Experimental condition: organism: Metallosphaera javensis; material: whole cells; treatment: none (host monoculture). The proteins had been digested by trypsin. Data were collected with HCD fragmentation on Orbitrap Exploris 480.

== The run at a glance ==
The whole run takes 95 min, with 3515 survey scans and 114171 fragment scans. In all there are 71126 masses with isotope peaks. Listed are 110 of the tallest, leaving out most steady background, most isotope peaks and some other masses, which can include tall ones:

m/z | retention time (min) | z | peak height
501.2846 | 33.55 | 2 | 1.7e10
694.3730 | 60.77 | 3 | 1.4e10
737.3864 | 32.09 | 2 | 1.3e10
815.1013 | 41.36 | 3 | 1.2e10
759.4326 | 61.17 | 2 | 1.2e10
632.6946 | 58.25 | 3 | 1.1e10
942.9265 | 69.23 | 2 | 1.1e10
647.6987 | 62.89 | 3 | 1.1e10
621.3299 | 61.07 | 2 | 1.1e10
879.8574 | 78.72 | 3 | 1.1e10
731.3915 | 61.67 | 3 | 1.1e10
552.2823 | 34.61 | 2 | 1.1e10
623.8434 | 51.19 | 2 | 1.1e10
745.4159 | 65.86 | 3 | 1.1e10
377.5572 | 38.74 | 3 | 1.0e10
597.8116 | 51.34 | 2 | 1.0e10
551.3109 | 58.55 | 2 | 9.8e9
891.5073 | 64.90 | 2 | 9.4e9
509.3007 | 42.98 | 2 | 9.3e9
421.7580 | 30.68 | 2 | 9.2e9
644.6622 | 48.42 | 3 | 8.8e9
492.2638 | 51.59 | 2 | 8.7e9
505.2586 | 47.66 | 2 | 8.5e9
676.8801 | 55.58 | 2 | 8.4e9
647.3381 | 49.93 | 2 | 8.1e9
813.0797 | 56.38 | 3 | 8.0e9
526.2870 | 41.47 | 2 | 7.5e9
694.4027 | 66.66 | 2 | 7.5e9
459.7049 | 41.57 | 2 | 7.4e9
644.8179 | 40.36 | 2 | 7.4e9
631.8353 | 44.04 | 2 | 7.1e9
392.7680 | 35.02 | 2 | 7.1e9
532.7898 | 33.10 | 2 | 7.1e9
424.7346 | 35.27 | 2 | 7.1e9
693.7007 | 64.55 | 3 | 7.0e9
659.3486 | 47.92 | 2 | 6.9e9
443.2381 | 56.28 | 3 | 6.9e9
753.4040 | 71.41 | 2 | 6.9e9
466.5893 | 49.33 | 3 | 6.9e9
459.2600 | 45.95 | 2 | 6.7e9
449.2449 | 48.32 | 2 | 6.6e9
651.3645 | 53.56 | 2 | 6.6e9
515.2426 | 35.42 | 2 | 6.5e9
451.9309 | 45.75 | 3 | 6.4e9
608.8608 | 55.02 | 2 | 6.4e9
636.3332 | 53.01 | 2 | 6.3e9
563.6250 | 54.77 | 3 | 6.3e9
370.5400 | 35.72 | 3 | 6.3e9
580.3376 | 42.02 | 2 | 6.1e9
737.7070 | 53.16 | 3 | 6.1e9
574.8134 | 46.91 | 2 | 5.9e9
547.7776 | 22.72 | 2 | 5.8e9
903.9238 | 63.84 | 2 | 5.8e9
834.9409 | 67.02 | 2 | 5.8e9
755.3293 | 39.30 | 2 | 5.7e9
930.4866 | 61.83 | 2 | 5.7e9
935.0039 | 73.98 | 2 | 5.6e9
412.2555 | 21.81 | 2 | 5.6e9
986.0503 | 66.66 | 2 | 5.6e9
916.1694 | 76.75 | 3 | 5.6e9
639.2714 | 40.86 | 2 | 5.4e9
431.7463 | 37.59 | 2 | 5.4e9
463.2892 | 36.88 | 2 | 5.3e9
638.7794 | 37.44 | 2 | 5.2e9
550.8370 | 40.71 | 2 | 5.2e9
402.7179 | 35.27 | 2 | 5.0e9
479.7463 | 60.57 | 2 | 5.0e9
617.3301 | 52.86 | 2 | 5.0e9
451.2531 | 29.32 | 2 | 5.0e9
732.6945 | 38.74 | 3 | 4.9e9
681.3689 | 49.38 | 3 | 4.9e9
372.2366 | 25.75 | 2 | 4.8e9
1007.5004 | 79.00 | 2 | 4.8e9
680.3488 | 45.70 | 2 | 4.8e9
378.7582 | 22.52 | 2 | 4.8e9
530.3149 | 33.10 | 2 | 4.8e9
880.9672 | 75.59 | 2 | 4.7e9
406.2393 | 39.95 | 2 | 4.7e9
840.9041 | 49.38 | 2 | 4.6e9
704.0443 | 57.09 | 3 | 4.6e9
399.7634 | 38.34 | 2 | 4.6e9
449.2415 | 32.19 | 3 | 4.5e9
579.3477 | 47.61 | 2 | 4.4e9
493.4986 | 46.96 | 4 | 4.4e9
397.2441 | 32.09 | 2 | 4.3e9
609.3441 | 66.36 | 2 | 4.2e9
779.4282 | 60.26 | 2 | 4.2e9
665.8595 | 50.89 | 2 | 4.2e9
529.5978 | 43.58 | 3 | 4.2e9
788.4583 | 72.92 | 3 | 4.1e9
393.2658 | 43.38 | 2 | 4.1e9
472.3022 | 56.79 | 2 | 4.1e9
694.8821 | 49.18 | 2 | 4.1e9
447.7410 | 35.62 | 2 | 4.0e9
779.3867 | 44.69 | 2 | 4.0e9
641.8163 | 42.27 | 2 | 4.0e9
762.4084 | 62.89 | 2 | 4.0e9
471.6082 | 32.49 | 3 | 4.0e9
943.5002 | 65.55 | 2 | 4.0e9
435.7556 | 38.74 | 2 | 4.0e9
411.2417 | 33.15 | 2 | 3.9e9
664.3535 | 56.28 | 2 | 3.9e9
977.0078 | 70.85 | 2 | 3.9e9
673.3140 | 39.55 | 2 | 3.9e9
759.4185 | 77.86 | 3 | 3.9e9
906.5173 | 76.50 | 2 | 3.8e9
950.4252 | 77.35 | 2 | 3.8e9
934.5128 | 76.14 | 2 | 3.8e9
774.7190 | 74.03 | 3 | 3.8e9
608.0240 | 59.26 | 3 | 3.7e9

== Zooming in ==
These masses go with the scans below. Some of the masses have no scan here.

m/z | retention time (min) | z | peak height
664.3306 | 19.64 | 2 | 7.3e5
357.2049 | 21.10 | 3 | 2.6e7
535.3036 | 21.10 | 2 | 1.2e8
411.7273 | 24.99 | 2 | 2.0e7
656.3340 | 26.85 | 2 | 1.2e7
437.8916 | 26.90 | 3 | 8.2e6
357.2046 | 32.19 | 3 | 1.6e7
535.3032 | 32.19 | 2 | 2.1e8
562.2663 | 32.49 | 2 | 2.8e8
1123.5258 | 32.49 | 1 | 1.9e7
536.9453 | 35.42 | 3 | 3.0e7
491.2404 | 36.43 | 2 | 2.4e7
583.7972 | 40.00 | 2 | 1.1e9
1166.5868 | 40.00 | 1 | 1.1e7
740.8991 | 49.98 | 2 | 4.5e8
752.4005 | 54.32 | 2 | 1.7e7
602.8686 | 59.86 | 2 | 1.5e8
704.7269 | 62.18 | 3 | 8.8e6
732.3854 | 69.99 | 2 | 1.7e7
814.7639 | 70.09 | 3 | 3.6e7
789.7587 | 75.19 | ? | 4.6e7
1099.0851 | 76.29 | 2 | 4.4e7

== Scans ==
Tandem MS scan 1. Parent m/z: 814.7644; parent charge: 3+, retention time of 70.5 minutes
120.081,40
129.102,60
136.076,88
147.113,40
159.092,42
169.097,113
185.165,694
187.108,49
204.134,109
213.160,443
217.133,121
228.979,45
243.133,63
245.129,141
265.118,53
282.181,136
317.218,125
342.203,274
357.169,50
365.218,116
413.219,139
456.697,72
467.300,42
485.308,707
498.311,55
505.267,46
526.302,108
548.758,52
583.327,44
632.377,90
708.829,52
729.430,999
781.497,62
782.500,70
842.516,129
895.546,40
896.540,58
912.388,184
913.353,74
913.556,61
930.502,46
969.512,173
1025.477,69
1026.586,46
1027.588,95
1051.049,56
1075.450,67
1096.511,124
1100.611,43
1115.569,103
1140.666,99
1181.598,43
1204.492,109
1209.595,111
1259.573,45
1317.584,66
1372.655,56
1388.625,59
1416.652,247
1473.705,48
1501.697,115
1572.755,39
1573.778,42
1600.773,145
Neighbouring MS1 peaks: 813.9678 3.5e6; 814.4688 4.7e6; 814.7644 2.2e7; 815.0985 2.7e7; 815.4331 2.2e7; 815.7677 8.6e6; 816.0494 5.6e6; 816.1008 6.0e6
Candidate: not identified

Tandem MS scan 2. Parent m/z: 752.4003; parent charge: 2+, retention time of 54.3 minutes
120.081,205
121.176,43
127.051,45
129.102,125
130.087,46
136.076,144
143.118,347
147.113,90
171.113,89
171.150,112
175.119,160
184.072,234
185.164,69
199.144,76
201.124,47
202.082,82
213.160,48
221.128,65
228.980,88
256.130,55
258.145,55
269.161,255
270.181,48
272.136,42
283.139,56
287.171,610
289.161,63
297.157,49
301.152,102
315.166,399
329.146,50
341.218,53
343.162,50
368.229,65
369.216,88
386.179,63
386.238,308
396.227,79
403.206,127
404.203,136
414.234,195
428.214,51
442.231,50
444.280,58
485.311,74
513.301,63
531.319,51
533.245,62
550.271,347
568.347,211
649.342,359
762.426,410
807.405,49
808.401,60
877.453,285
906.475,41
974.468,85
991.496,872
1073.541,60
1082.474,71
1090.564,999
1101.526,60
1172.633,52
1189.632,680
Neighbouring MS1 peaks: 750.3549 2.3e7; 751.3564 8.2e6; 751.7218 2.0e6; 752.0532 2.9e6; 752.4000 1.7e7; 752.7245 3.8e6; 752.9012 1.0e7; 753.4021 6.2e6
Candidate: GSGIVVNDIVFNNR
How sure: 99%
Lower-ranked matches: -
Peak annotations:
* 120.081 = imm F
* 127.051 = b2-H2O
* 143.118 = internal GI-CO
* 171.113 = internal GI
* 171.150 = internal VV-CO
* 175.119 = y1
* 184.072 = b3-H2O
* 185.164 = internal IV-CO
* 199.144 = internal VV
* 202.082 = b3
* 213.160 = internal IV
* 258.145 = internal SGI
* 270.181 = internal GIV
* 272.136 = y2-NH3
* 287.171 = a4
* 289.161 = y2
* 297.157 = b4-H2O
* 315.166 = b4
* 329.146 = internal VND
* 343.162 = internal NDI
* 386.179 = y3-NH3
* 386.238 = a5
* 396.227 = b5-H2O
* 403.206 = y3
* 414.234 = b5
* 428.214 = internal VVND
* 442.231 = internal VNDI
* 485.311 = a6
* 513.301 = b6
* 533.245 = y4-NH3
* 550.271 = y4
* 649.342 = y5
* 762.426 = y6
* 877.453 = y7
* 974.468 = y8-NH3
* 991.496 = y8
* 1073.541 = y9-NH3
* 1090.564 = y9
* 1189.632 = y10

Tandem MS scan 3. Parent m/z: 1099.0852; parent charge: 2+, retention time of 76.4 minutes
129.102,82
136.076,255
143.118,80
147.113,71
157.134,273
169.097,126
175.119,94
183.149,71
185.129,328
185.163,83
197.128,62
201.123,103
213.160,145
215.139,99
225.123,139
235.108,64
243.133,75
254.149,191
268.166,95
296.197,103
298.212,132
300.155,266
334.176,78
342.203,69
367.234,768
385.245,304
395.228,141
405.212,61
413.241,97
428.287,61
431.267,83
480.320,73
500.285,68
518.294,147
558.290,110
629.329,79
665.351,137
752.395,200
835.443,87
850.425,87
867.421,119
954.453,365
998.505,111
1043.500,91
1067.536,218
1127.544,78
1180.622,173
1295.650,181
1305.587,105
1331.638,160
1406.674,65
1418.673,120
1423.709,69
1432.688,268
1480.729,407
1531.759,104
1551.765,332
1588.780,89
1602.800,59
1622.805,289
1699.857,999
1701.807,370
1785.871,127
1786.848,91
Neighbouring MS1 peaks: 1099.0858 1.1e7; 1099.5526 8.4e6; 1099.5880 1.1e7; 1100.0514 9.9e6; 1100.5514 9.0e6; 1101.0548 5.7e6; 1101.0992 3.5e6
Candidate: AILSIPAVTGFEYGLGFQASR
How sure: 99%
Lower-ranked matches: -
Peak annotations:
* 136.076 = imm Y
* 157.134 = a2
* 175.119 = y1
* 185.129 = b2
* 268.166 = internal PAV
* 298.212 = b3
* 334.176 = internal YGL
* 367.234 = b4-H2O
* 385.245 = b4
* 405.212 = internal VTGF
* 480.320 = b5-H2O
* 835.443 = y8
* 850.425 = y16^2+
* 998.505 = y9
* 1127.544 = y10
* 1331.638 = y12
* 1432.688 = y13
* 1531.759 = y14
* 1602.800 = y15
* 1699.857 = y16
Likely co-fragmented peptide: ELGLYAAGQDLLSDSFSGNLK (2+, m/z 1099.55): y1 147.113, b2 243.133, b3 300.155, b4 413.241, y5 518.294, y7 752.395, y8 867.421, y9 954.453, y10 1067.536, y11 1180.622, y12 1295.650, y13 1423.709, y14 1480.729, y15 1551.765, y16 1622.805, y17 1785.871

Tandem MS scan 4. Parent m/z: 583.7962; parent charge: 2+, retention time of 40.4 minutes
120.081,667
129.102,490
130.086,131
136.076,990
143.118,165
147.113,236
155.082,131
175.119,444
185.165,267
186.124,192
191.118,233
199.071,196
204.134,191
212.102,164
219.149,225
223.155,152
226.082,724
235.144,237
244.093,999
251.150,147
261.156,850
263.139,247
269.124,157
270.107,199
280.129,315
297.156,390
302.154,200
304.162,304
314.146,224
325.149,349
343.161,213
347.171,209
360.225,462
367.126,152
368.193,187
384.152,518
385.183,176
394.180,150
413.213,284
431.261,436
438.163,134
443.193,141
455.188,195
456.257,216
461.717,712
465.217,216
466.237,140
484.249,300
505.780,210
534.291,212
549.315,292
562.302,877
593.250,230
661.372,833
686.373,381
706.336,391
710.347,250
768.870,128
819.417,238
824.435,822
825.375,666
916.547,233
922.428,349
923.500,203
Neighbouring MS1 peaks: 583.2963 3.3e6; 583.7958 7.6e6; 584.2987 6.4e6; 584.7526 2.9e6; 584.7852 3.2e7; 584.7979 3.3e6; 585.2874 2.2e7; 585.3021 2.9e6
Candidate: ENVYVMAVGGK
How sure: 99%
Lower-ranked matches: -
Peak annotations:
* 129.102 = y1-H2O
* 130.086 = y1-NH3
* 136.076 = imm Y
* 147.113 = y1
* 186.124 = y2-H2O
* 204.134 = y2
* 226.082 = b2-H2O
* 244.093 = b2
* 261.156 = y3
* 302.154 = internal VMA
* 325.149 = b3-H2O
* 343.161 = b3
* 360.225 = y4
* 394.180 = internal YVM
* 431.261 = y5
* 465.217 = internal YVMA
* 562.302 = y6
* 661.372 = y7
* 824.435 = y8
* 923.500 = y9

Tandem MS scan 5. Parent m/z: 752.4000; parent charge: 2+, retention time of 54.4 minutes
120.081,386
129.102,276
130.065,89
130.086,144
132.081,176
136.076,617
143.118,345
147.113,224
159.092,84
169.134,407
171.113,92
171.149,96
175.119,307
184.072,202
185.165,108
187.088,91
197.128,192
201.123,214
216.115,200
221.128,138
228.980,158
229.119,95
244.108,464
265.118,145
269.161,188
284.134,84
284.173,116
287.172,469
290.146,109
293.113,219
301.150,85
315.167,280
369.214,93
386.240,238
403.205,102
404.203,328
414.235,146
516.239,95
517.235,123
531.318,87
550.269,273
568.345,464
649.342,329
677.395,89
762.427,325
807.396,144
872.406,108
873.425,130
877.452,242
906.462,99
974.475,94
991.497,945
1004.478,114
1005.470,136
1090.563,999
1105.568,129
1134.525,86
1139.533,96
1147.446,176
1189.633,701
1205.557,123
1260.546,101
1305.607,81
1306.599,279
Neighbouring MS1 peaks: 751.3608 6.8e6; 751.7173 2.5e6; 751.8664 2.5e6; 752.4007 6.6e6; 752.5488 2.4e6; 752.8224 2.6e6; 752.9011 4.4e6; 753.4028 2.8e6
Same precursor as scan 2 and at about the same time. Recurring here: that scan's y3, y4, y5, y6, y7, y8, y9 and y10.
Candidate: GSGIVVNDIVFNNR
How sure: 99%
Lower-ranked matches: -
Peak annotations:
* 120.081 = imm F
* 175.119 = y1
* 184.072 = b3-H2O
* 287.172 = a4
* 315.167 = b4
* 386.240 = a5
* 403.205 = y3
* 414.235 = b5
* 550.269 = y4
* 649.342 = y5
* 762.427 = y6
* 877.452 = y7
* 974.475 = y8-NH3
* 991.497 = y8
* 1090.563 = y9
* 1189.633 = y10

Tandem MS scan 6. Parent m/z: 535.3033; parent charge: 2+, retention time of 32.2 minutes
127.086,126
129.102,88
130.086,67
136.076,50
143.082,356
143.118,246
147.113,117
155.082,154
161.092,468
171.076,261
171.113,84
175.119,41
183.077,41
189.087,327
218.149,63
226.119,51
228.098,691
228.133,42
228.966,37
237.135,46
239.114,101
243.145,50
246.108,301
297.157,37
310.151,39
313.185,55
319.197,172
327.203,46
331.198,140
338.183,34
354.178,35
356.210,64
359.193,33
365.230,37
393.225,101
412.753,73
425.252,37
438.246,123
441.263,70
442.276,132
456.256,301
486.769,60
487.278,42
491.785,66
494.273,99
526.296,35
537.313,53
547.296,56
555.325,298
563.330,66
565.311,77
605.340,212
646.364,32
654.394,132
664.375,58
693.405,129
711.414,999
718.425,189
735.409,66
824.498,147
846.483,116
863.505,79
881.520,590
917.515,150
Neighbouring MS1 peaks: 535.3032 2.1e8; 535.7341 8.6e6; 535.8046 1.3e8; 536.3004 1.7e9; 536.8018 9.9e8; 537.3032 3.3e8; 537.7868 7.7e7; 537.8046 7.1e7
Candidate: STGLGVVHTAK
How sure: 99%
Lower-ranked matches: -
Peak annotations:
* 129.102 = y1-H2O
* 130.086 = y1-NH3
* 143.118 = internal GL-CO
* 147.113 = y1
* 161.092 = a2
* 171.076 = b2-H2O
* 171.113 = internal GL
* 189.087 = b2
* 218.149 = y2
* 228.098 = b3-H2O
* 228.133 = internal GLG
* 237.135 = internal VH
* 239.114 = internal HT
* 246.108 = b3
* 310.151 = internal HTA
* 319.197 = y3
* 327.203 = internal GLGV
* 331.198 = a4
* 338.183 = internal VHT
* 356.210 = y7^2+
* 359.193 = b4
* 393.225 = internal GVVH
* 412.753 = y8^2+
* 438.246 = y4-H2O
* 441.263 = y9^2+
* 456.256 = y4
* 491.785 = y10^2+
* 526.296 = prec-H2O^2+
* 537.313 = y5-H2O
* 555.325 = y5
* 654.394 = y6
* 693.405 = y7-H2O
* 711.414 = y7
* 824.498 = y8
* 863.505 = y9-H2O
* 881.520 = y9

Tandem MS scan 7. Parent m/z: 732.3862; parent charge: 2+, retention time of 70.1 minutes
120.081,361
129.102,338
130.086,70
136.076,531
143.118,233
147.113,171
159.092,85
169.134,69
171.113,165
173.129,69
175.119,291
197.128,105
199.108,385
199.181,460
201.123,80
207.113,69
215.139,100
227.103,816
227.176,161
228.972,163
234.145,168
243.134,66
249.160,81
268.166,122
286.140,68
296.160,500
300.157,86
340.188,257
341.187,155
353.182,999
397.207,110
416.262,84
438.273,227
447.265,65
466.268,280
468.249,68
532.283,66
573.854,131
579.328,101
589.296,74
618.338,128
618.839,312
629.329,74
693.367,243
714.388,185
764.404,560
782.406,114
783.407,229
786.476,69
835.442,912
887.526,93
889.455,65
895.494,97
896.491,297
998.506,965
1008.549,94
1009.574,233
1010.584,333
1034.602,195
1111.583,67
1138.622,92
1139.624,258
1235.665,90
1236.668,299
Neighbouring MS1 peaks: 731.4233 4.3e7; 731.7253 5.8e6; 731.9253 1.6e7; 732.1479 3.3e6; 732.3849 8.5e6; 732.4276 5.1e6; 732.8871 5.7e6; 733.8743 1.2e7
Candidate: [Gln->pyro-Glu]-QALGLYAANYQLR
How sure: 50%
Lower-ranked matches: [Gln->pyro-Glu]-QALGLYAANYQIR (50%)
Peak annotations, assuming the first:
* 136.076 = imm Y
* 175.119 = y1
* 268.166 = a3
* 296.160 = b3
* 353.182 = b4
* 416.262 = y3
* 438.273 = a5
* 466.268 = b5
* 579.328 = y4
* 629.329 = b6
* 693.367 = y5
* 764.404 = y6
* 835.442 = y7
* 998.506 = y8
* 1111.583 = y9

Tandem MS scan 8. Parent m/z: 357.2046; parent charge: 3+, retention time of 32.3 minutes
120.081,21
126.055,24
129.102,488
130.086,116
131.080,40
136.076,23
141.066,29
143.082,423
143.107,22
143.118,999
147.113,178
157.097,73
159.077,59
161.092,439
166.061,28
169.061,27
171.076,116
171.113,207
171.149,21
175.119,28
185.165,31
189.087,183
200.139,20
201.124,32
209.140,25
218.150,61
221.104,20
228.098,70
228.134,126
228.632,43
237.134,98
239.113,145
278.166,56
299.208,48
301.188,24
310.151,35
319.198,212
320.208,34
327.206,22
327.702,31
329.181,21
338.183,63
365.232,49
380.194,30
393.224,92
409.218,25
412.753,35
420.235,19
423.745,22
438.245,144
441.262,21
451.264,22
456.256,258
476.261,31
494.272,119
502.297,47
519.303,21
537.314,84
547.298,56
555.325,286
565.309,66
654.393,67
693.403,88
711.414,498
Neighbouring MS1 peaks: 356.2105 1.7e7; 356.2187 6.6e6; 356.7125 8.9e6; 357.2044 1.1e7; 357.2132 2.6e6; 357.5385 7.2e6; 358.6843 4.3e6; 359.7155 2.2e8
Same neutral mass as scan 6, in a different charge state and at about the same time. The peaks in common include that scan's y2, y3, y4, y5, y6, y7, y8^2+ and y9^2+.
Candidate: STGLGVVHTAK
How sure: 99%
Lower-ranked matches: -
Peak annotations:
* 129.102 = y1-H2O
* 130.086 = y1-NH3
* 131.080 = internal TG-CO
* 141.066 = internal TG-H2O
* 143.118 = internal GL-CO
* 147.113 = y1
* 157.097 = internal GV
* 159.077 = internal TG
* 161.092 = a2
* 171.076 = b2-H2O
* 171.113 = internal GL
* 189.087 = b2
* 200.139 = y2-H2O
* 201.124 = y2-NH3
* 209.140 = internal VH-CO
* 218.150 = y2
* 221.104 = internal HT-H2O
* 228.098 = b3-H2O
* 228.134 = internal GLG
* 228.632 = y4^2+
* 237.134 = internal VH
* 239.113 = internal HT
* 278.166 = y5^2+
* 301.188 = y3-H2O
* 310.151 = internal HTA
* 319.198 = y3
* 327.206 = internal GLGV
* 327.702 = y6^2+
* 329.181 = internal TGLG
* 338.183 = internal VHT
* 393.224 = internal GVVH
* 409.218 = internal VHTA
* 412.753 = y8^2+
* 438.245 = y4-H2O
* 441.262 = y9^2+
* 456.256 = y4
* 537.314 = y5-H2O
* 555.325 = y5
* 654.393 = y6
* 693.403 = y7-H2O
* 711.414 = y7

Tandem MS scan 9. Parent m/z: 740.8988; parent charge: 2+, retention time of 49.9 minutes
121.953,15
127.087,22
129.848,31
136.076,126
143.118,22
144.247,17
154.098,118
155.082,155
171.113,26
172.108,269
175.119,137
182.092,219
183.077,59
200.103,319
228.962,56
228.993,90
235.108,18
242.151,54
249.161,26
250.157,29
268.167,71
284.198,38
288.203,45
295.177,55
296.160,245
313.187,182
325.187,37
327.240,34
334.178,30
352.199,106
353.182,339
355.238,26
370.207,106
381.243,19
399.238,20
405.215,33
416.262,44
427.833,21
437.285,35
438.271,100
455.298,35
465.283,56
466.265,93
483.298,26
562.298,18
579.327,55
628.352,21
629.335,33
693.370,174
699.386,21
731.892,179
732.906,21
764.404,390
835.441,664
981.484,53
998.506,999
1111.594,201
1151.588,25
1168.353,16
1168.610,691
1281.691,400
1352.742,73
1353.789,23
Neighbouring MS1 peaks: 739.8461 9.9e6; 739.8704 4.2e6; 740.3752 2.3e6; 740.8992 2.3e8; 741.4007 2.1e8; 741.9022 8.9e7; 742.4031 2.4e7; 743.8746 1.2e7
Candidate: QALGLYAANYQLR
How sure: 50%
Lower-ranked matches: QALGLYAANYQIR (50%)
Peak annotations, assuming the first:
* 136.076 = imm Y
* 143.118 = internal LG-CO
* 171.113 = internal LG
* 172.108 = a2
* 175.119 = y1
* 182.092 = b2-H2O
* 183.077 = b2-NH3
* 200.103 = b2
* 235.108 = internal YA
* 242.151 = internal QL
* 284.198 = internal LGL
* 288.203 = y2
* 295.177 = b3-H2O
* 296.160 = b3-NH3
* 313.187 = b3
* 334.178 = internal GLY
* 352.199 = b4-H2O
* 353.182 = b4-NH3
* 370.207 = b4
* 399.238 = y3-NH3
* 405.215 = internal YQL
* 416.262 = y3
* 455.298 = a5
* 465.283 = b5-H2O
* 466.265 = b5-NH3
* 483.298 = b5
* 562.298 = y4-NH3
* 579.327 = y4
* 628.352 = b6-H2O
* 629.335 = b6-NH3
* 693.370 = y5
* 699.386 = b7-H2O
* 731.892 = prec-H2O^2+
* 764.404 = y6
* 835.441 = y7
* 981.484 = y8-NH3
* 998.506 = y8
* 1111.594 = y9
* 1151.588 = y10-NH3
* 1168.610 = y10
* 1281.691 = y11
* 1352.742 = y12

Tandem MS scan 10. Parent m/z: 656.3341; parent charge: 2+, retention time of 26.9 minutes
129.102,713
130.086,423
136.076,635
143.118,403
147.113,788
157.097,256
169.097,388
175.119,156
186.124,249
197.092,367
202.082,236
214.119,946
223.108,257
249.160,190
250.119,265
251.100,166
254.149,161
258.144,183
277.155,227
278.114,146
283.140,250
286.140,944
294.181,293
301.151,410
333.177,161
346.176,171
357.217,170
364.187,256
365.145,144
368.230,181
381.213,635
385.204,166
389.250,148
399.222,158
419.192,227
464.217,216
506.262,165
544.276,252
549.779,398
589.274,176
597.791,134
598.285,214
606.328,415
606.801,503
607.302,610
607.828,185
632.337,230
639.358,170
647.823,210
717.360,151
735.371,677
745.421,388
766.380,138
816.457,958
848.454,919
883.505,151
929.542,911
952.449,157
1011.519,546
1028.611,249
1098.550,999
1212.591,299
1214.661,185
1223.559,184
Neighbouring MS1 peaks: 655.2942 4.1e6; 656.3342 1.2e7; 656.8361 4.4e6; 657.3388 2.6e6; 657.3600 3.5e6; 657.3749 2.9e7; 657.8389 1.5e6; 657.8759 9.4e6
Candidate: VNSYLEK[Methyl]MGEK
How sure: 90%
Lower-ranked matches: -
Peak annotations:
* 129.102 = y1-H2O
* 130.086 = y1-NH3
* 136.076 = imm Y
* 147.113 = y1
* 186.124 = a2
* 197.092 = b2-NH3
* 202.082 = internal NS
* 214.119 = b2
* 249.160 = internal YL-CO
* 258.144 = y2-H2O
* 277.155 = internal YL
* 283.140 = b3-H2O
* 301.151 = b3
* 333.177 = y3
* 346.176 = internal SYL-H2O
* 364.187 = internal SYL
* 365.145 = internal NSY
* 464.217 = b4
* 506.262 = y8^2+
* 549.779 = y9^2+
* 597.791 = y10-H2O^2+
* 598.285 = y10-NH3^2+
* 606.328 = y5
* 606.801 = y10^2+
* 607.302 = y10^2+ isotope
* 647.823 = prec-NH3^2+
* 717.360 = y6-H2O
* 735.371 = y6
* 848.454 = b7
* 1011.519 = y8
* 1098.550 = y9
* 1212.591 = y10

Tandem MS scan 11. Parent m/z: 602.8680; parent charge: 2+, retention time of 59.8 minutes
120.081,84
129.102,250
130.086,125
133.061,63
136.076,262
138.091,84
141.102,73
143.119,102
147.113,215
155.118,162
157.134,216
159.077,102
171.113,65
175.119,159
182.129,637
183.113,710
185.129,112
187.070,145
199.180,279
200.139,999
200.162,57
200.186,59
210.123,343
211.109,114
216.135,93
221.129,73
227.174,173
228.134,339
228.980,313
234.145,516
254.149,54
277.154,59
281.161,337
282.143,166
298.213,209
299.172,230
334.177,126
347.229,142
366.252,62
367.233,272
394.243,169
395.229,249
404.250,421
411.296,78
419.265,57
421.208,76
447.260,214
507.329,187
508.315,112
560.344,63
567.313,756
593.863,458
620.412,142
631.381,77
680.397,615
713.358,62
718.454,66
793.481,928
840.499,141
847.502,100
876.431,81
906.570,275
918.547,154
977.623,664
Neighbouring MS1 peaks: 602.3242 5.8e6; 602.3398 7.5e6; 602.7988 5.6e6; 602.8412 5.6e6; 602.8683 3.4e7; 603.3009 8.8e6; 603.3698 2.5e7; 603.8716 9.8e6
Candidate: QVAILIYGLSK
How sure: 99%
Lower-ranked matches: -
Peak annotations:
* 129.102 = y1-H2O
* 130.086 = y1-NH3
* 136.076 = imm Y
* 143.119 = internal VA-CO
* 147.113 = y1
* 157.134 = internal AI-CO
* 171.113 = internal VA
* 185.129 = internal AI
* 199.180 = internal IL-CO
* 200.139 = a2
* 200.186 = internal IL-CO isotope
* 210.123 = b2-H2O
* 211.109 = b2-NH3
* 216.135 = y2-H2O
* 227.174 = internal IL
* 228.134 = b2
* 234.145 = y2
* 277.154 = internal IY
* 281.161 = b3-H2O
* 282.143 = b3-NH3
* 298.213 = internal AIL
* 299.172 = b3
* 334.177 = internal IYG
* 347.229 = y3
* 394.243 = b4-H2O
* 395.229 = b4-NH3
* 404.250 = y4
* 411.296 = internal AILI
* 421.208 = internal YGLS
* 447.260 = internal LIYG
* 507.329 = b5-H2O
* 508.315 = b5-NH3
* 567.313 = y5
* 593.863 = prec-H2O^2+
* 620.412 = b6-H2O
* 680.397 = y6
* 793.481 = y7
* 840.499 = b8-H2O
* 906.570 = y8

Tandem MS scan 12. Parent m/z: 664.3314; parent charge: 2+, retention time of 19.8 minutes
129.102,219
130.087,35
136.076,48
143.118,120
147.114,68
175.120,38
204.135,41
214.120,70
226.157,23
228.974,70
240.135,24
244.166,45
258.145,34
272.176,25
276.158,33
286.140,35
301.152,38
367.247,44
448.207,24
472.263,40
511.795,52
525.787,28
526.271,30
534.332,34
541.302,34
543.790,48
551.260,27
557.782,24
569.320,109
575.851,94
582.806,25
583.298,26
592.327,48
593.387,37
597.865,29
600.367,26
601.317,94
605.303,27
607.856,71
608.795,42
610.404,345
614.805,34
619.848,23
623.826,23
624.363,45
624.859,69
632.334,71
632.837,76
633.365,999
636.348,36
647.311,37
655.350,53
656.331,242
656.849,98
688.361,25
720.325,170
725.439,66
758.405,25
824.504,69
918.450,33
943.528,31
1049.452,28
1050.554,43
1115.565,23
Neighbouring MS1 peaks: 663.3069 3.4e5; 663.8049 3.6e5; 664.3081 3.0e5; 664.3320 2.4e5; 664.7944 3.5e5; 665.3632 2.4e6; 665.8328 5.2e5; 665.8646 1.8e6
Candidate: VNSYLEK[Methyl]M[Oxidation]GEK
How sure: 35%
Lower-ranked matches: VNSYLE[Methyl]KM[Oxidation]GEK (5%)
Peak annotations, assuming the first:
* 129.102 = y1-H2O
* 130.087 = y1-NH3
* 136.076 = imm Y
* 147.114 = y1
* 214.120 = b2
* 258.145 = y2-H2O
* 276.158 = y2
* 301.152 = b3
* 557.782 = y9^2+
* 582.806 = y10-CH4SO^2+
* 605.303 = y5-NH3
* 614.805 = y10^2+
* 632.334 = prec-CH4SO^2+
* 632.837 = prec-CH4SO^2+ isotope
* 1050.554 = y9-CH4SO

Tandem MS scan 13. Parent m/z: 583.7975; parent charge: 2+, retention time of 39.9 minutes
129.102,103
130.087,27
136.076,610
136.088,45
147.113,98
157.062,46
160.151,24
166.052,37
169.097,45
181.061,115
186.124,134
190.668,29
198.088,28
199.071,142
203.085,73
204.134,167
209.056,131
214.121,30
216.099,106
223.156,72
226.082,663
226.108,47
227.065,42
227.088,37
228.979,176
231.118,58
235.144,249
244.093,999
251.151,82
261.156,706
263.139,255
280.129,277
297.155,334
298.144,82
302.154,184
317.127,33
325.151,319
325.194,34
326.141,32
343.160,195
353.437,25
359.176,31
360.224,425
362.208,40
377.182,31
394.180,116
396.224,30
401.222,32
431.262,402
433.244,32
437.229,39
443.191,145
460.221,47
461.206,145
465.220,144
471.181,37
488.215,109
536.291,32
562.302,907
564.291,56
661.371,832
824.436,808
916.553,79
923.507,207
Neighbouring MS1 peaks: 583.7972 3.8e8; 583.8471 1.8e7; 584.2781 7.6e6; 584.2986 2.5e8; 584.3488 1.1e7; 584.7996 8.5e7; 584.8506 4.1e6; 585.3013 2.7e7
Same precursor as scan 4. Shared peaks include that scan's y2, y3, y4, y5, y6, y7, y8 and y9.
Candidate: ENVYVMAVGGK
How sure: 99%
Lower-ranked matches: -
Peak annotations:
* 129.102 = y1-H2O
* 130.087 = y1-NH3
* 136.076 = imm Y
* 147.113 = y1
* 186.124 = y2-H2O
* 203.085 = internal MA
* 204.134 = y2
* 216.099 = a2
* 226.082 = b2-H2O
* 227.065 = b2-NH3
* 227.088 = b2-H2O isotope
* 231.118 = internal VM
* 235.144 = internal VY-CO
* 244.093 = b2
* 261.156 = y3
* 263.139 = internal VY
* 302.154 = internal VMA
* 325.151 = b3-H2O
* 343.160 = b3
* 359.176 = internal MAVG
* 360.224 = y4
* 362.208 = internal VYV
* 377.182 = internal NVY
* 394.180 = internal YVM
* 401.222 = internal VMAV
* 431.262 = y5
* 465.220 = internal YVMA
* 488.215 = b4-H2O
* 562.302 = y6
* 661.371 = y7
* 824.436 = y8
* 923.507 = y9

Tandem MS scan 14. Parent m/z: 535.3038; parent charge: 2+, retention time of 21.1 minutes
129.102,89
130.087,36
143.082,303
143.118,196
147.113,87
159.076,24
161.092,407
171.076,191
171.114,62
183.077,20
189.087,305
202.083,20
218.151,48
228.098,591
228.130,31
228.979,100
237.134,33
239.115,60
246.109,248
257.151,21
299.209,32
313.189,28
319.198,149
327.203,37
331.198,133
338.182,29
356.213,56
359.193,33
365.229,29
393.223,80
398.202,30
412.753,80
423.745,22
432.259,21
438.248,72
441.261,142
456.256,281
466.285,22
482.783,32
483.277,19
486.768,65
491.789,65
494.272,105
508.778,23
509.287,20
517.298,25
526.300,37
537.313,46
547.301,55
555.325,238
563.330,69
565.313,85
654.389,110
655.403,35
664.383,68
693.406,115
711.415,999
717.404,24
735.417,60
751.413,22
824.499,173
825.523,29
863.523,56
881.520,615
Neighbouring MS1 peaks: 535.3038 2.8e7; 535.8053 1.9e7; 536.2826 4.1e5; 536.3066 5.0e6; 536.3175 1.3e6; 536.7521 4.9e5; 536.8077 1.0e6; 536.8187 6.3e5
Same precursor as scan 6, but 11 min earlier. The peaks in common include that scan's y6, y7, y7^2+, y8, y8^2+, y9, y9^2+ and y10^2+.
Candidate: STGLGVVHTAK
How sure: 99%
Lower-ranked matches: -
Peak annotations:
* 129.102 = y1-H2O
* 130.087 = y1-NH3
* 143.118 = internal GL-CO
* 147.113 = y1
* 159.076 = internal TG
* 161.092 = a2
* 171.076 = b2-H2O
* 171.114 = internal GL
* 189.087 = b2
* 218.151 = y2
* 228.098 = b3-H2O
* 237.134 = internal VH
* 239.115 = internal HT
* 246.109 = b3
* 319.198 = y3
* 327.203 = internal GLGV
* 331.198 = a4
* 338.182 = internal VHT
* 356.213 = y7^2+
* 359.193 = b4
* 393.223 = internal GVVH
* 398.202 = b5-H2O
* 412.753 = y8^2+
* 432.259 = y9-H2O^2+
* 438.248 = y4-H2O
* 441.261 = y9^2+
* 456.256 = y4
* 482.783 = y10-H2O^2+
* 483.277 = y10-NH3^2+
* 491.789 = y10^2+
* 526.300 = prec-H2O^2+
* 537.313 = y5-H2O
* 555.325 = y5
* 654.389 = y6
* 693.406 = y7-H2O
* 711.415 = y7
* 751.413 = b8
* 824.499 = y8
* 881.520 = y9

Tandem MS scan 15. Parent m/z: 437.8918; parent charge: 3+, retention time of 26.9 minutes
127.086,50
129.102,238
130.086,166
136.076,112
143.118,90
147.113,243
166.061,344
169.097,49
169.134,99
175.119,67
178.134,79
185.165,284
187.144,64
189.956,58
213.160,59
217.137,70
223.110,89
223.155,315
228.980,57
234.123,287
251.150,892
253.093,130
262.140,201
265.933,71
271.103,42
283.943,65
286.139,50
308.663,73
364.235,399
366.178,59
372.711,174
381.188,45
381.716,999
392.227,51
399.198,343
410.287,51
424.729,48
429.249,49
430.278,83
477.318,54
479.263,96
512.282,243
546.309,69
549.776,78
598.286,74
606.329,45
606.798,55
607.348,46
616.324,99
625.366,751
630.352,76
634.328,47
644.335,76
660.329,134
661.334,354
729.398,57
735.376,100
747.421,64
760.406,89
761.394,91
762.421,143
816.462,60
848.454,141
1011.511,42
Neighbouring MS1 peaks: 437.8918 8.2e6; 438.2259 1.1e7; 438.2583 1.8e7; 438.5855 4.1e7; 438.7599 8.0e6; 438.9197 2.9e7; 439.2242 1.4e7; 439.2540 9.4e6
Candidate: VNSYLEK[Methyl]MGEK
How sure: 30%
Lower-ranked matches: VNSYLEKMGE[Methyl]K (10%)
Peak annotations, assuming the first:
* 129.102 = y1-H2O
* 130.086 = y1-NH3
* 136.076 = imm Y
* 147.113 = y1
* 424.729 = b7^2+
* 549.776 = y9^2+
* 598.286 = y10-NH3^2+
* 606.329 = y5
* 606.798 = y10^2+
* 735.376 = y6
* 848.454 = b7
* 1011.511 = y8

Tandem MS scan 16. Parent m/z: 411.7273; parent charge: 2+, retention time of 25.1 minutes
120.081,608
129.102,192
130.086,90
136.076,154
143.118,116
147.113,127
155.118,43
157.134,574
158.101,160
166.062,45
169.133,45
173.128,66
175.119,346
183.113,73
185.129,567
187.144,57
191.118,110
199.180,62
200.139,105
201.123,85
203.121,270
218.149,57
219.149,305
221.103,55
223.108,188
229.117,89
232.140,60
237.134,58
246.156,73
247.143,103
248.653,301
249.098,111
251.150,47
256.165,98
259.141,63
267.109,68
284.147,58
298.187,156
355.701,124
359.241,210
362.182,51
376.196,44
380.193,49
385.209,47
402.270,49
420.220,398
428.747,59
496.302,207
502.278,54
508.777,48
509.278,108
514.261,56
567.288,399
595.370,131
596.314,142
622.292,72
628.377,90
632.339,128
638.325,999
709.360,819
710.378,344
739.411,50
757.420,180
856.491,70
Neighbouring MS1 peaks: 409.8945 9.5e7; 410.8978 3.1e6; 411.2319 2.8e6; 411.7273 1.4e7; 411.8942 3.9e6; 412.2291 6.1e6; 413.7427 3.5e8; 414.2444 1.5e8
Candidate: IAAFGSTR
How sure: 99%
Lower-ranked matches: -
Peak annotations:
* 120.081 = imm F
* 157.134 = a2
* 175.119 = y1
* 185.129 = b2
* 256.165 = b3
* 259.141 = y2-NH3
* 284.147 = y5^2+
* 420.220 = y4
* 567.288 = y5
* 638.325 = y6
* 709.360 = y7

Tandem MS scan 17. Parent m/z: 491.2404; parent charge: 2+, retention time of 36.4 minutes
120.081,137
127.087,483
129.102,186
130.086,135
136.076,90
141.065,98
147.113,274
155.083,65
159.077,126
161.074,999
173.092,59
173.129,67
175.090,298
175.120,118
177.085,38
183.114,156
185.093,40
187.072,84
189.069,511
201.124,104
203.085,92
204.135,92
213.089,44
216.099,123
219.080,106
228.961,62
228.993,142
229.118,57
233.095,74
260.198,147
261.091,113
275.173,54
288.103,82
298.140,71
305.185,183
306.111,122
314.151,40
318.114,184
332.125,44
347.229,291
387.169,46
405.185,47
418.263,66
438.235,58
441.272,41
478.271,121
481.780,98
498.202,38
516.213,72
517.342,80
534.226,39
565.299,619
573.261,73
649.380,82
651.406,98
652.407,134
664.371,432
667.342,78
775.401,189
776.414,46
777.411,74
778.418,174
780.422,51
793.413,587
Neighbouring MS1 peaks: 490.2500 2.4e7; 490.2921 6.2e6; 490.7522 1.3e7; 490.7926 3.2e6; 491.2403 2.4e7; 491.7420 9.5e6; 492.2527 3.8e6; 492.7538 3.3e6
Candidate: GMEVSMSIK
How sure: 99%
Lower-ranked matches: -
Peak annotations:
* 129.102 = y1-H2O
* 130.086 = y1-NH3
* 147.113 = y1
* 161.074 = a2
* 173.129 = internal SI-CO
* 183.114 = internal SI-H2O
* 189.069 = b2
* 201.124 = internal SI
* 219.080 = internal SM
* 229.118 = internal EV
* 233.095 = internal ME-CO
* 260.198 = y2
* 261.091 = internal ME
* 288.103 = internal SMS-H2O
* 306.111 = internal SMS
* 318.114 = b3
* 347.229 = y3
* 478.271 = y4
* 565.299 = y5
* 664.371 = y6
* 775.401 = y7-H2O
* 793.413 = y7

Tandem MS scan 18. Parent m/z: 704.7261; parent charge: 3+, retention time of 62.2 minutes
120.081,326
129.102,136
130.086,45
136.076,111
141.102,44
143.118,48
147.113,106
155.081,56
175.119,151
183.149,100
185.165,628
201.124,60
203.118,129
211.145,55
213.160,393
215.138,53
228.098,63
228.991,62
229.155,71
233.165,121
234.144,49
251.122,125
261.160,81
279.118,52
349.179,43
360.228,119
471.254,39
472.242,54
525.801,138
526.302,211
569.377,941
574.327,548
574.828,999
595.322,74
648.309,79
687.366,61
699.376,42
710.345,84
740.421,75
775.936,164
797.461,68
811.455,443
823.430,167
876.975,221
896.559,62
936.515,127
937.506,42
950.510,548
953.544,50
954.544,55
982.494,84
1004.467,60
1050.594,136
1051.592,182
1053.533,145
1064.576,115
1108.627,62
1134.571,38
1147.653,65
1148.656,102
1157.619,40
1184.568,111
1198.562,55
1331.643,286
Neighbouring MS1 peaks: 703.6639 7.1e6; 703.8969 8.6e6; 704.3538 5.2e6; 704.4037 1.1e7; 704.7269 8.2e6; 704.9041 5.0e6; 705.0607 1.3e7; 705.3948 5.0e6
Candidate: VIFMAATNRPDIVDPALIR
How sure: 99%
Lower-ranked matches: -
Peak annotations:
* 120.081 = imm F
* 175.119 = y1
* 185.165 = a2
* 213.160 = b2
* 233.165 = internal IF-CO
* 251.122 = internal FM-CO
* 261.160 = internal IF
* 279.118 = internal FM
* 360.228 = b3
* 569.377 = y5
* 740.421 = y13^2+
* 775.936 = y14^2+
* 811.455 = y15^2+
* 876.975 = y16^2+
* 896.559 = y8
* 950.510 = y17^2+
* 1108.627 = y10

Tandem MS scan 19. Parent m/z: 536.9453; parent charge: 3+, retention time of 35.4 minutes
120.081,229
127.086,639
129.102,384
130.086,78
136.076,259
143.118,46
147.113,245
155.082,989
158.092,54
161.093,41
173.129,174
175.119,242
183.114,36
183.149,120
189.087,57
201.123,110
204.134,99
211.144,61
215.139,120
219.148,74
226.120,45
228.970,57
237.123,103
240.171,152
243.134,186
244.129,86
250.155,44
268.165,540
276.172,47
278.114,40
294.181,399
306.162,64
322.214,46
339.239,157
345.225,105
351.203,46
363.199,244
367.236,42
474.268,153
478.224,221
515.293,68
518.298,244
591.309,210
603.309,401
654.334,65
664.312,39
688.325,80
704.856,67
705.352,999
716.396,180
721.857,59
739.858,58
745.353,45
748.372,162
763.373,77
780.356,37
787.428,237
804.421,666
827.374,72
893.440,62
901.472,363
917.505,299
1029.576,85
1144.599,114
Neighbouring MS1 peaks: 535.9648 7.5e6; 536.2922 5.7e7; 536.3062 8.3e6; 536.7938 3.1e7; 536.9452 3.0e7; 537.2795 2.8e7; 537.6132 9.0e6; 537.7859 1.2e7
Candidate: ISTYDKNAIEEAVR
How sure: 99%
Lower-ranked matches: -
Peak annotations:
* 136.076 = imm Y
* 158.092 = y1-NH3
* 173.129 = a2
* 175.119 = y1
* 183.114 = b2-H2O
* 201.123 = b2
* 345.225 = y3
* 474.268 = y4
* 515.293 = y9^2+
* 603.309 = y5
* 654.334 = y11^2+
* 704.856 = y12^2+
* 716.396 = y6
* 739.858 = y13-NH3^2+
* 748.372 = y13^2+
* 787.428 = y7
* 893.440 = b8
* 901.472 = y8
* 1029.576 = y9
* 1144.599 = y10

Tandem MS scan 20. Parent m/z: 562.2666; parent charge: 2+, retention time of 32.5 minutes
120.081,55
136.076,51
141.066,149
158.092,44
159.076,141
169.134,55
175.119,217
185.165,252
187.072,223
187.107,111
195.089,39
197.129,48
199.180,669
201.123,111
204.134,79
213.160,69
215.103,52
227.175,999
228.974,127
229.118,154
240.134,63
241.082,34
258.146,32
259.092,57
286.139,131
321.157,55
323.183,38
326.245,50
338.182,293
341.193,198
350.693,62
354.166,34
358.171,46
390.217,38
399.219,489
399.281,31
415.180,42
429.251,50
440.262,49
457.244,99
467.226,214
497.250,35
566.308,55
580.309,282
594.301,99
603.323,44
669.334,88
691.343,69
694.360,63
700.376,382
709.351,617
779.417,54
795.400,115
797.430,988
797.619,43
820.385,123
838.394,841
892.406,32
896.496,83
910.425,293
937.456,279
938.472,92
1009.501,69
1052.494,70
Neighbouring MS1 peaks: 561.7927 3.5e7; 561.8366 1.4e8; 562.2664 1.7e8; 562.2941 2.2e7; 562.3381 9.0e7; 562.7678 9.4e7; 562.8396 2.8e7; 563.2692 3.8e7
Candidate: ADVEEIEYR
How sure: 99%
Lower-ranked matches: -
Peak annotations:
* 136.076 = imm Y
* 158.092 = y1-NH3
* 159.076 = a2
* 175.119 = y1
* 187.072 = b2
* 258.146 = a3
* 286.139 = b3
* 321.157 = y2-NH3
* 338.182 = y2
* 415.180 = b4
* 467.226 = y3
* 580.309 = y4
* 691.343 = y5-H2O
* 709.351 = y5
* 820.385 = y6-H2O
* 838.394 = y6
* 937.456 = y7
* 1052.494 = y8
Likely co-fragmented peptide: ILVPPYVHGK (2+, m/z 561.84): y2 204.134, b2 227.175, b3 326.245, y3 341.193, y4 440.262, y5 603.323, y6 700.376, y7 797.430, y8 896.496

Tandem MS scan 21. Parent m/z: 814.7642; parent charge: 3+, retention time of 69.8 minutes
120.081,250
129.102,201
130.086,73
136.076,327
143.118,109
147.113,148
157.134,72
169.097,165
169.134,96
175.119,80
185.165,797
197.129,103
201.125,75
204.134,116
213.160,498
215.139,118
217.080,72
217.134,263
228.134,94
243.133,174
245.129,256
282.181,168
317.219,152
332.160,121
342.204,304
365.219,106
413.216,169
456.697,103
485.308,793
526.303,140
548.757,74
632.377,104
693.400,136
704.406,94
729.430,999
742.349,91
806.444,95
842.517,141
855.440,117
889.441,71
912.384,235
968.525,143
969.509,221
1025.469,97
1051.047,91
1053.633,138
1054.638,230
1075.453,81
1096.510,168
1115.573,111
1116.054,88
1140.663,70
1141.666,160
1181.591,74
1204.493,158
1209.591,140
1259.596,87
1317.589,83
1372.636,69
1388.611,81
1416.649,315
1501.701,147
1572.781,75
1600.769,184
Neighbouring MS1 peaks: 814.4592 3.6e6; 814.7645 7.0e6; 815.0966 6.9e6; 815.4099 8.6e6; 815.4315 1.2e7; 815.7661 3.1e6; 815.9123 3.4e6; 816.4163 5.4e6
Candidate: no confident match

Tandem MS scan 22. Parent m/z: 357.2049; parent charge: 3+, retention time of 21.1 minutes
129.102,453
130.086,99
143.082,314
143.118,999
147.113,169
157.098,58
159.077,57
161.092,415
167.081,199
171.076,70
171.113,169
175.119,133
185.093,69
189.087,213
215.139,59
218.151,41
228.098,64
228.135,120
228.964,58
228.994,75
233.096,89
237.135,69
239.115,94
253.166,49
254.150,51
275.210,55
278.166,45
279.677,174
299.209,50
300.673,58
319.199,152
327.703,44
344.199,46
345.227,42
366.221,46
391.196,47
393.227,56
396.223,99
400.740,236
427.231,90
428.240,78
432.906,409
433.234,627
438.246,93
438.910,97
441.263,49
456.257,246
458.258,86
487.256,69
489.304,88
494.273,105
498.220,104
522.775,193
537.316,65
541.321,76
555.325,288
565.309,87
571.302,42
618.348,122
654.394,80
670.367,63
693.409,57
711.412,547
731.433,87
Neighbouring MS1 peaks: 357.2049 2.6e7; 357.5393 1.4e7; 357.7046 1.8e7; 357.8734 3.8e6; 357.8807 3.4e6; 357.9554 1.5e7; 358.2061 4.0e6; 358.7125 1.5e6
Same neutral mass as scan 14, at another charge and at about the same time. Shared peaks include that scan's y1, y2, y3, y4, y5, y6, y7 and y9^2+.
Candidate: STGLGVVHTAK
How sure: 99%
Lower-ranked matches: -
Peak annotations:
* 129.102 = y1-H2O
* 130.086 = y1-NH3
* 147.113 = y1
* 161.092 = a2
* 171.076 = b2-H2O
* 189.087 = b2
* 218.151 = y2
* 228.098 = b3-H2O
* 228.135 = internal GLG
* 278.166 = y5^2+
* 319.199 = y3
* 327.703 = y6^2+
* 393.227 = internal GVVH
* 438.246 = y4-H2O
* 441.263 = y9^2+
* 456.257 = y4
* 537.316 = y5-H2O
* 555.325 = y5
* 654.394 = y6
* 693.409 = y7-H2O
* 711.412 = y7

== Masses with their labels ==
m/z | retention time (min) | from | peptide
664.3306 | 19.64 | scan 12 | VNSYLEK[Methyl]M[Oxidation]GEK (only a guess)
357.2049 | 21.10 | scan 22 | STGLGVVHTAK
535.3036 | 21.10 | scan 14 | STGLGVVHTAK
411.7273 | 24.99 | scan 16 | IAAFGSTR
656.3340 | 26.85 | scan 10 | VNSYLEK[Methyl]MGEK
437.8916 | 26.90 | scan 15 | VNSYLEK[Methyl]MGEK (only a guess)
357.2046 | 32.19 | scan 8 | STGLGVVHTAK
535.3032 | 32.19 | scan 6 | STGLGVVHTAK
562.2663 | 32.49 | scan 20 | ADVEEIEYR
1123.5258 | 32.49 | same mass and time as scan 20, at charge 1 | ADVEEIEYR
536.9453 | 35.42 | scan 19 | ISTYDKNAIEEAVR
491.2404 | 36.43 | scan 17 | GMEVSMSIK
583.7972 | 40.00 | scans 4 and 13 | ENVYVMAVGGK
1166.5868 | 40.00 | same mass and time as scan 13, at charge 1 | ENVYVMAVGGK
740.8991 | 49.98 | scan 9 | QALGLYAANYQLR (I or L uncertain)
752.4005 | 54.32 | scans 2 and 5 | GSGIVVNDIVFNNR
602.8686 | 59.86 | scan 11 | QVAILIYGLSK
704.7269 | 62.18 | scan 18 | VIFMAATNRPDIVDPALIR
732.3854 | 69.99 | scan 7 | [Gln->pyro-Glu]-QALGLYAANYQLR (I or L uncertain)
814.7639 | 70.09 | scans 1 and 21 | no label
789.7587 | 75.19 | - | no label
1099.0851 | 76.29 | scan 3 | AILSIPAVTGFEYGLGFQASR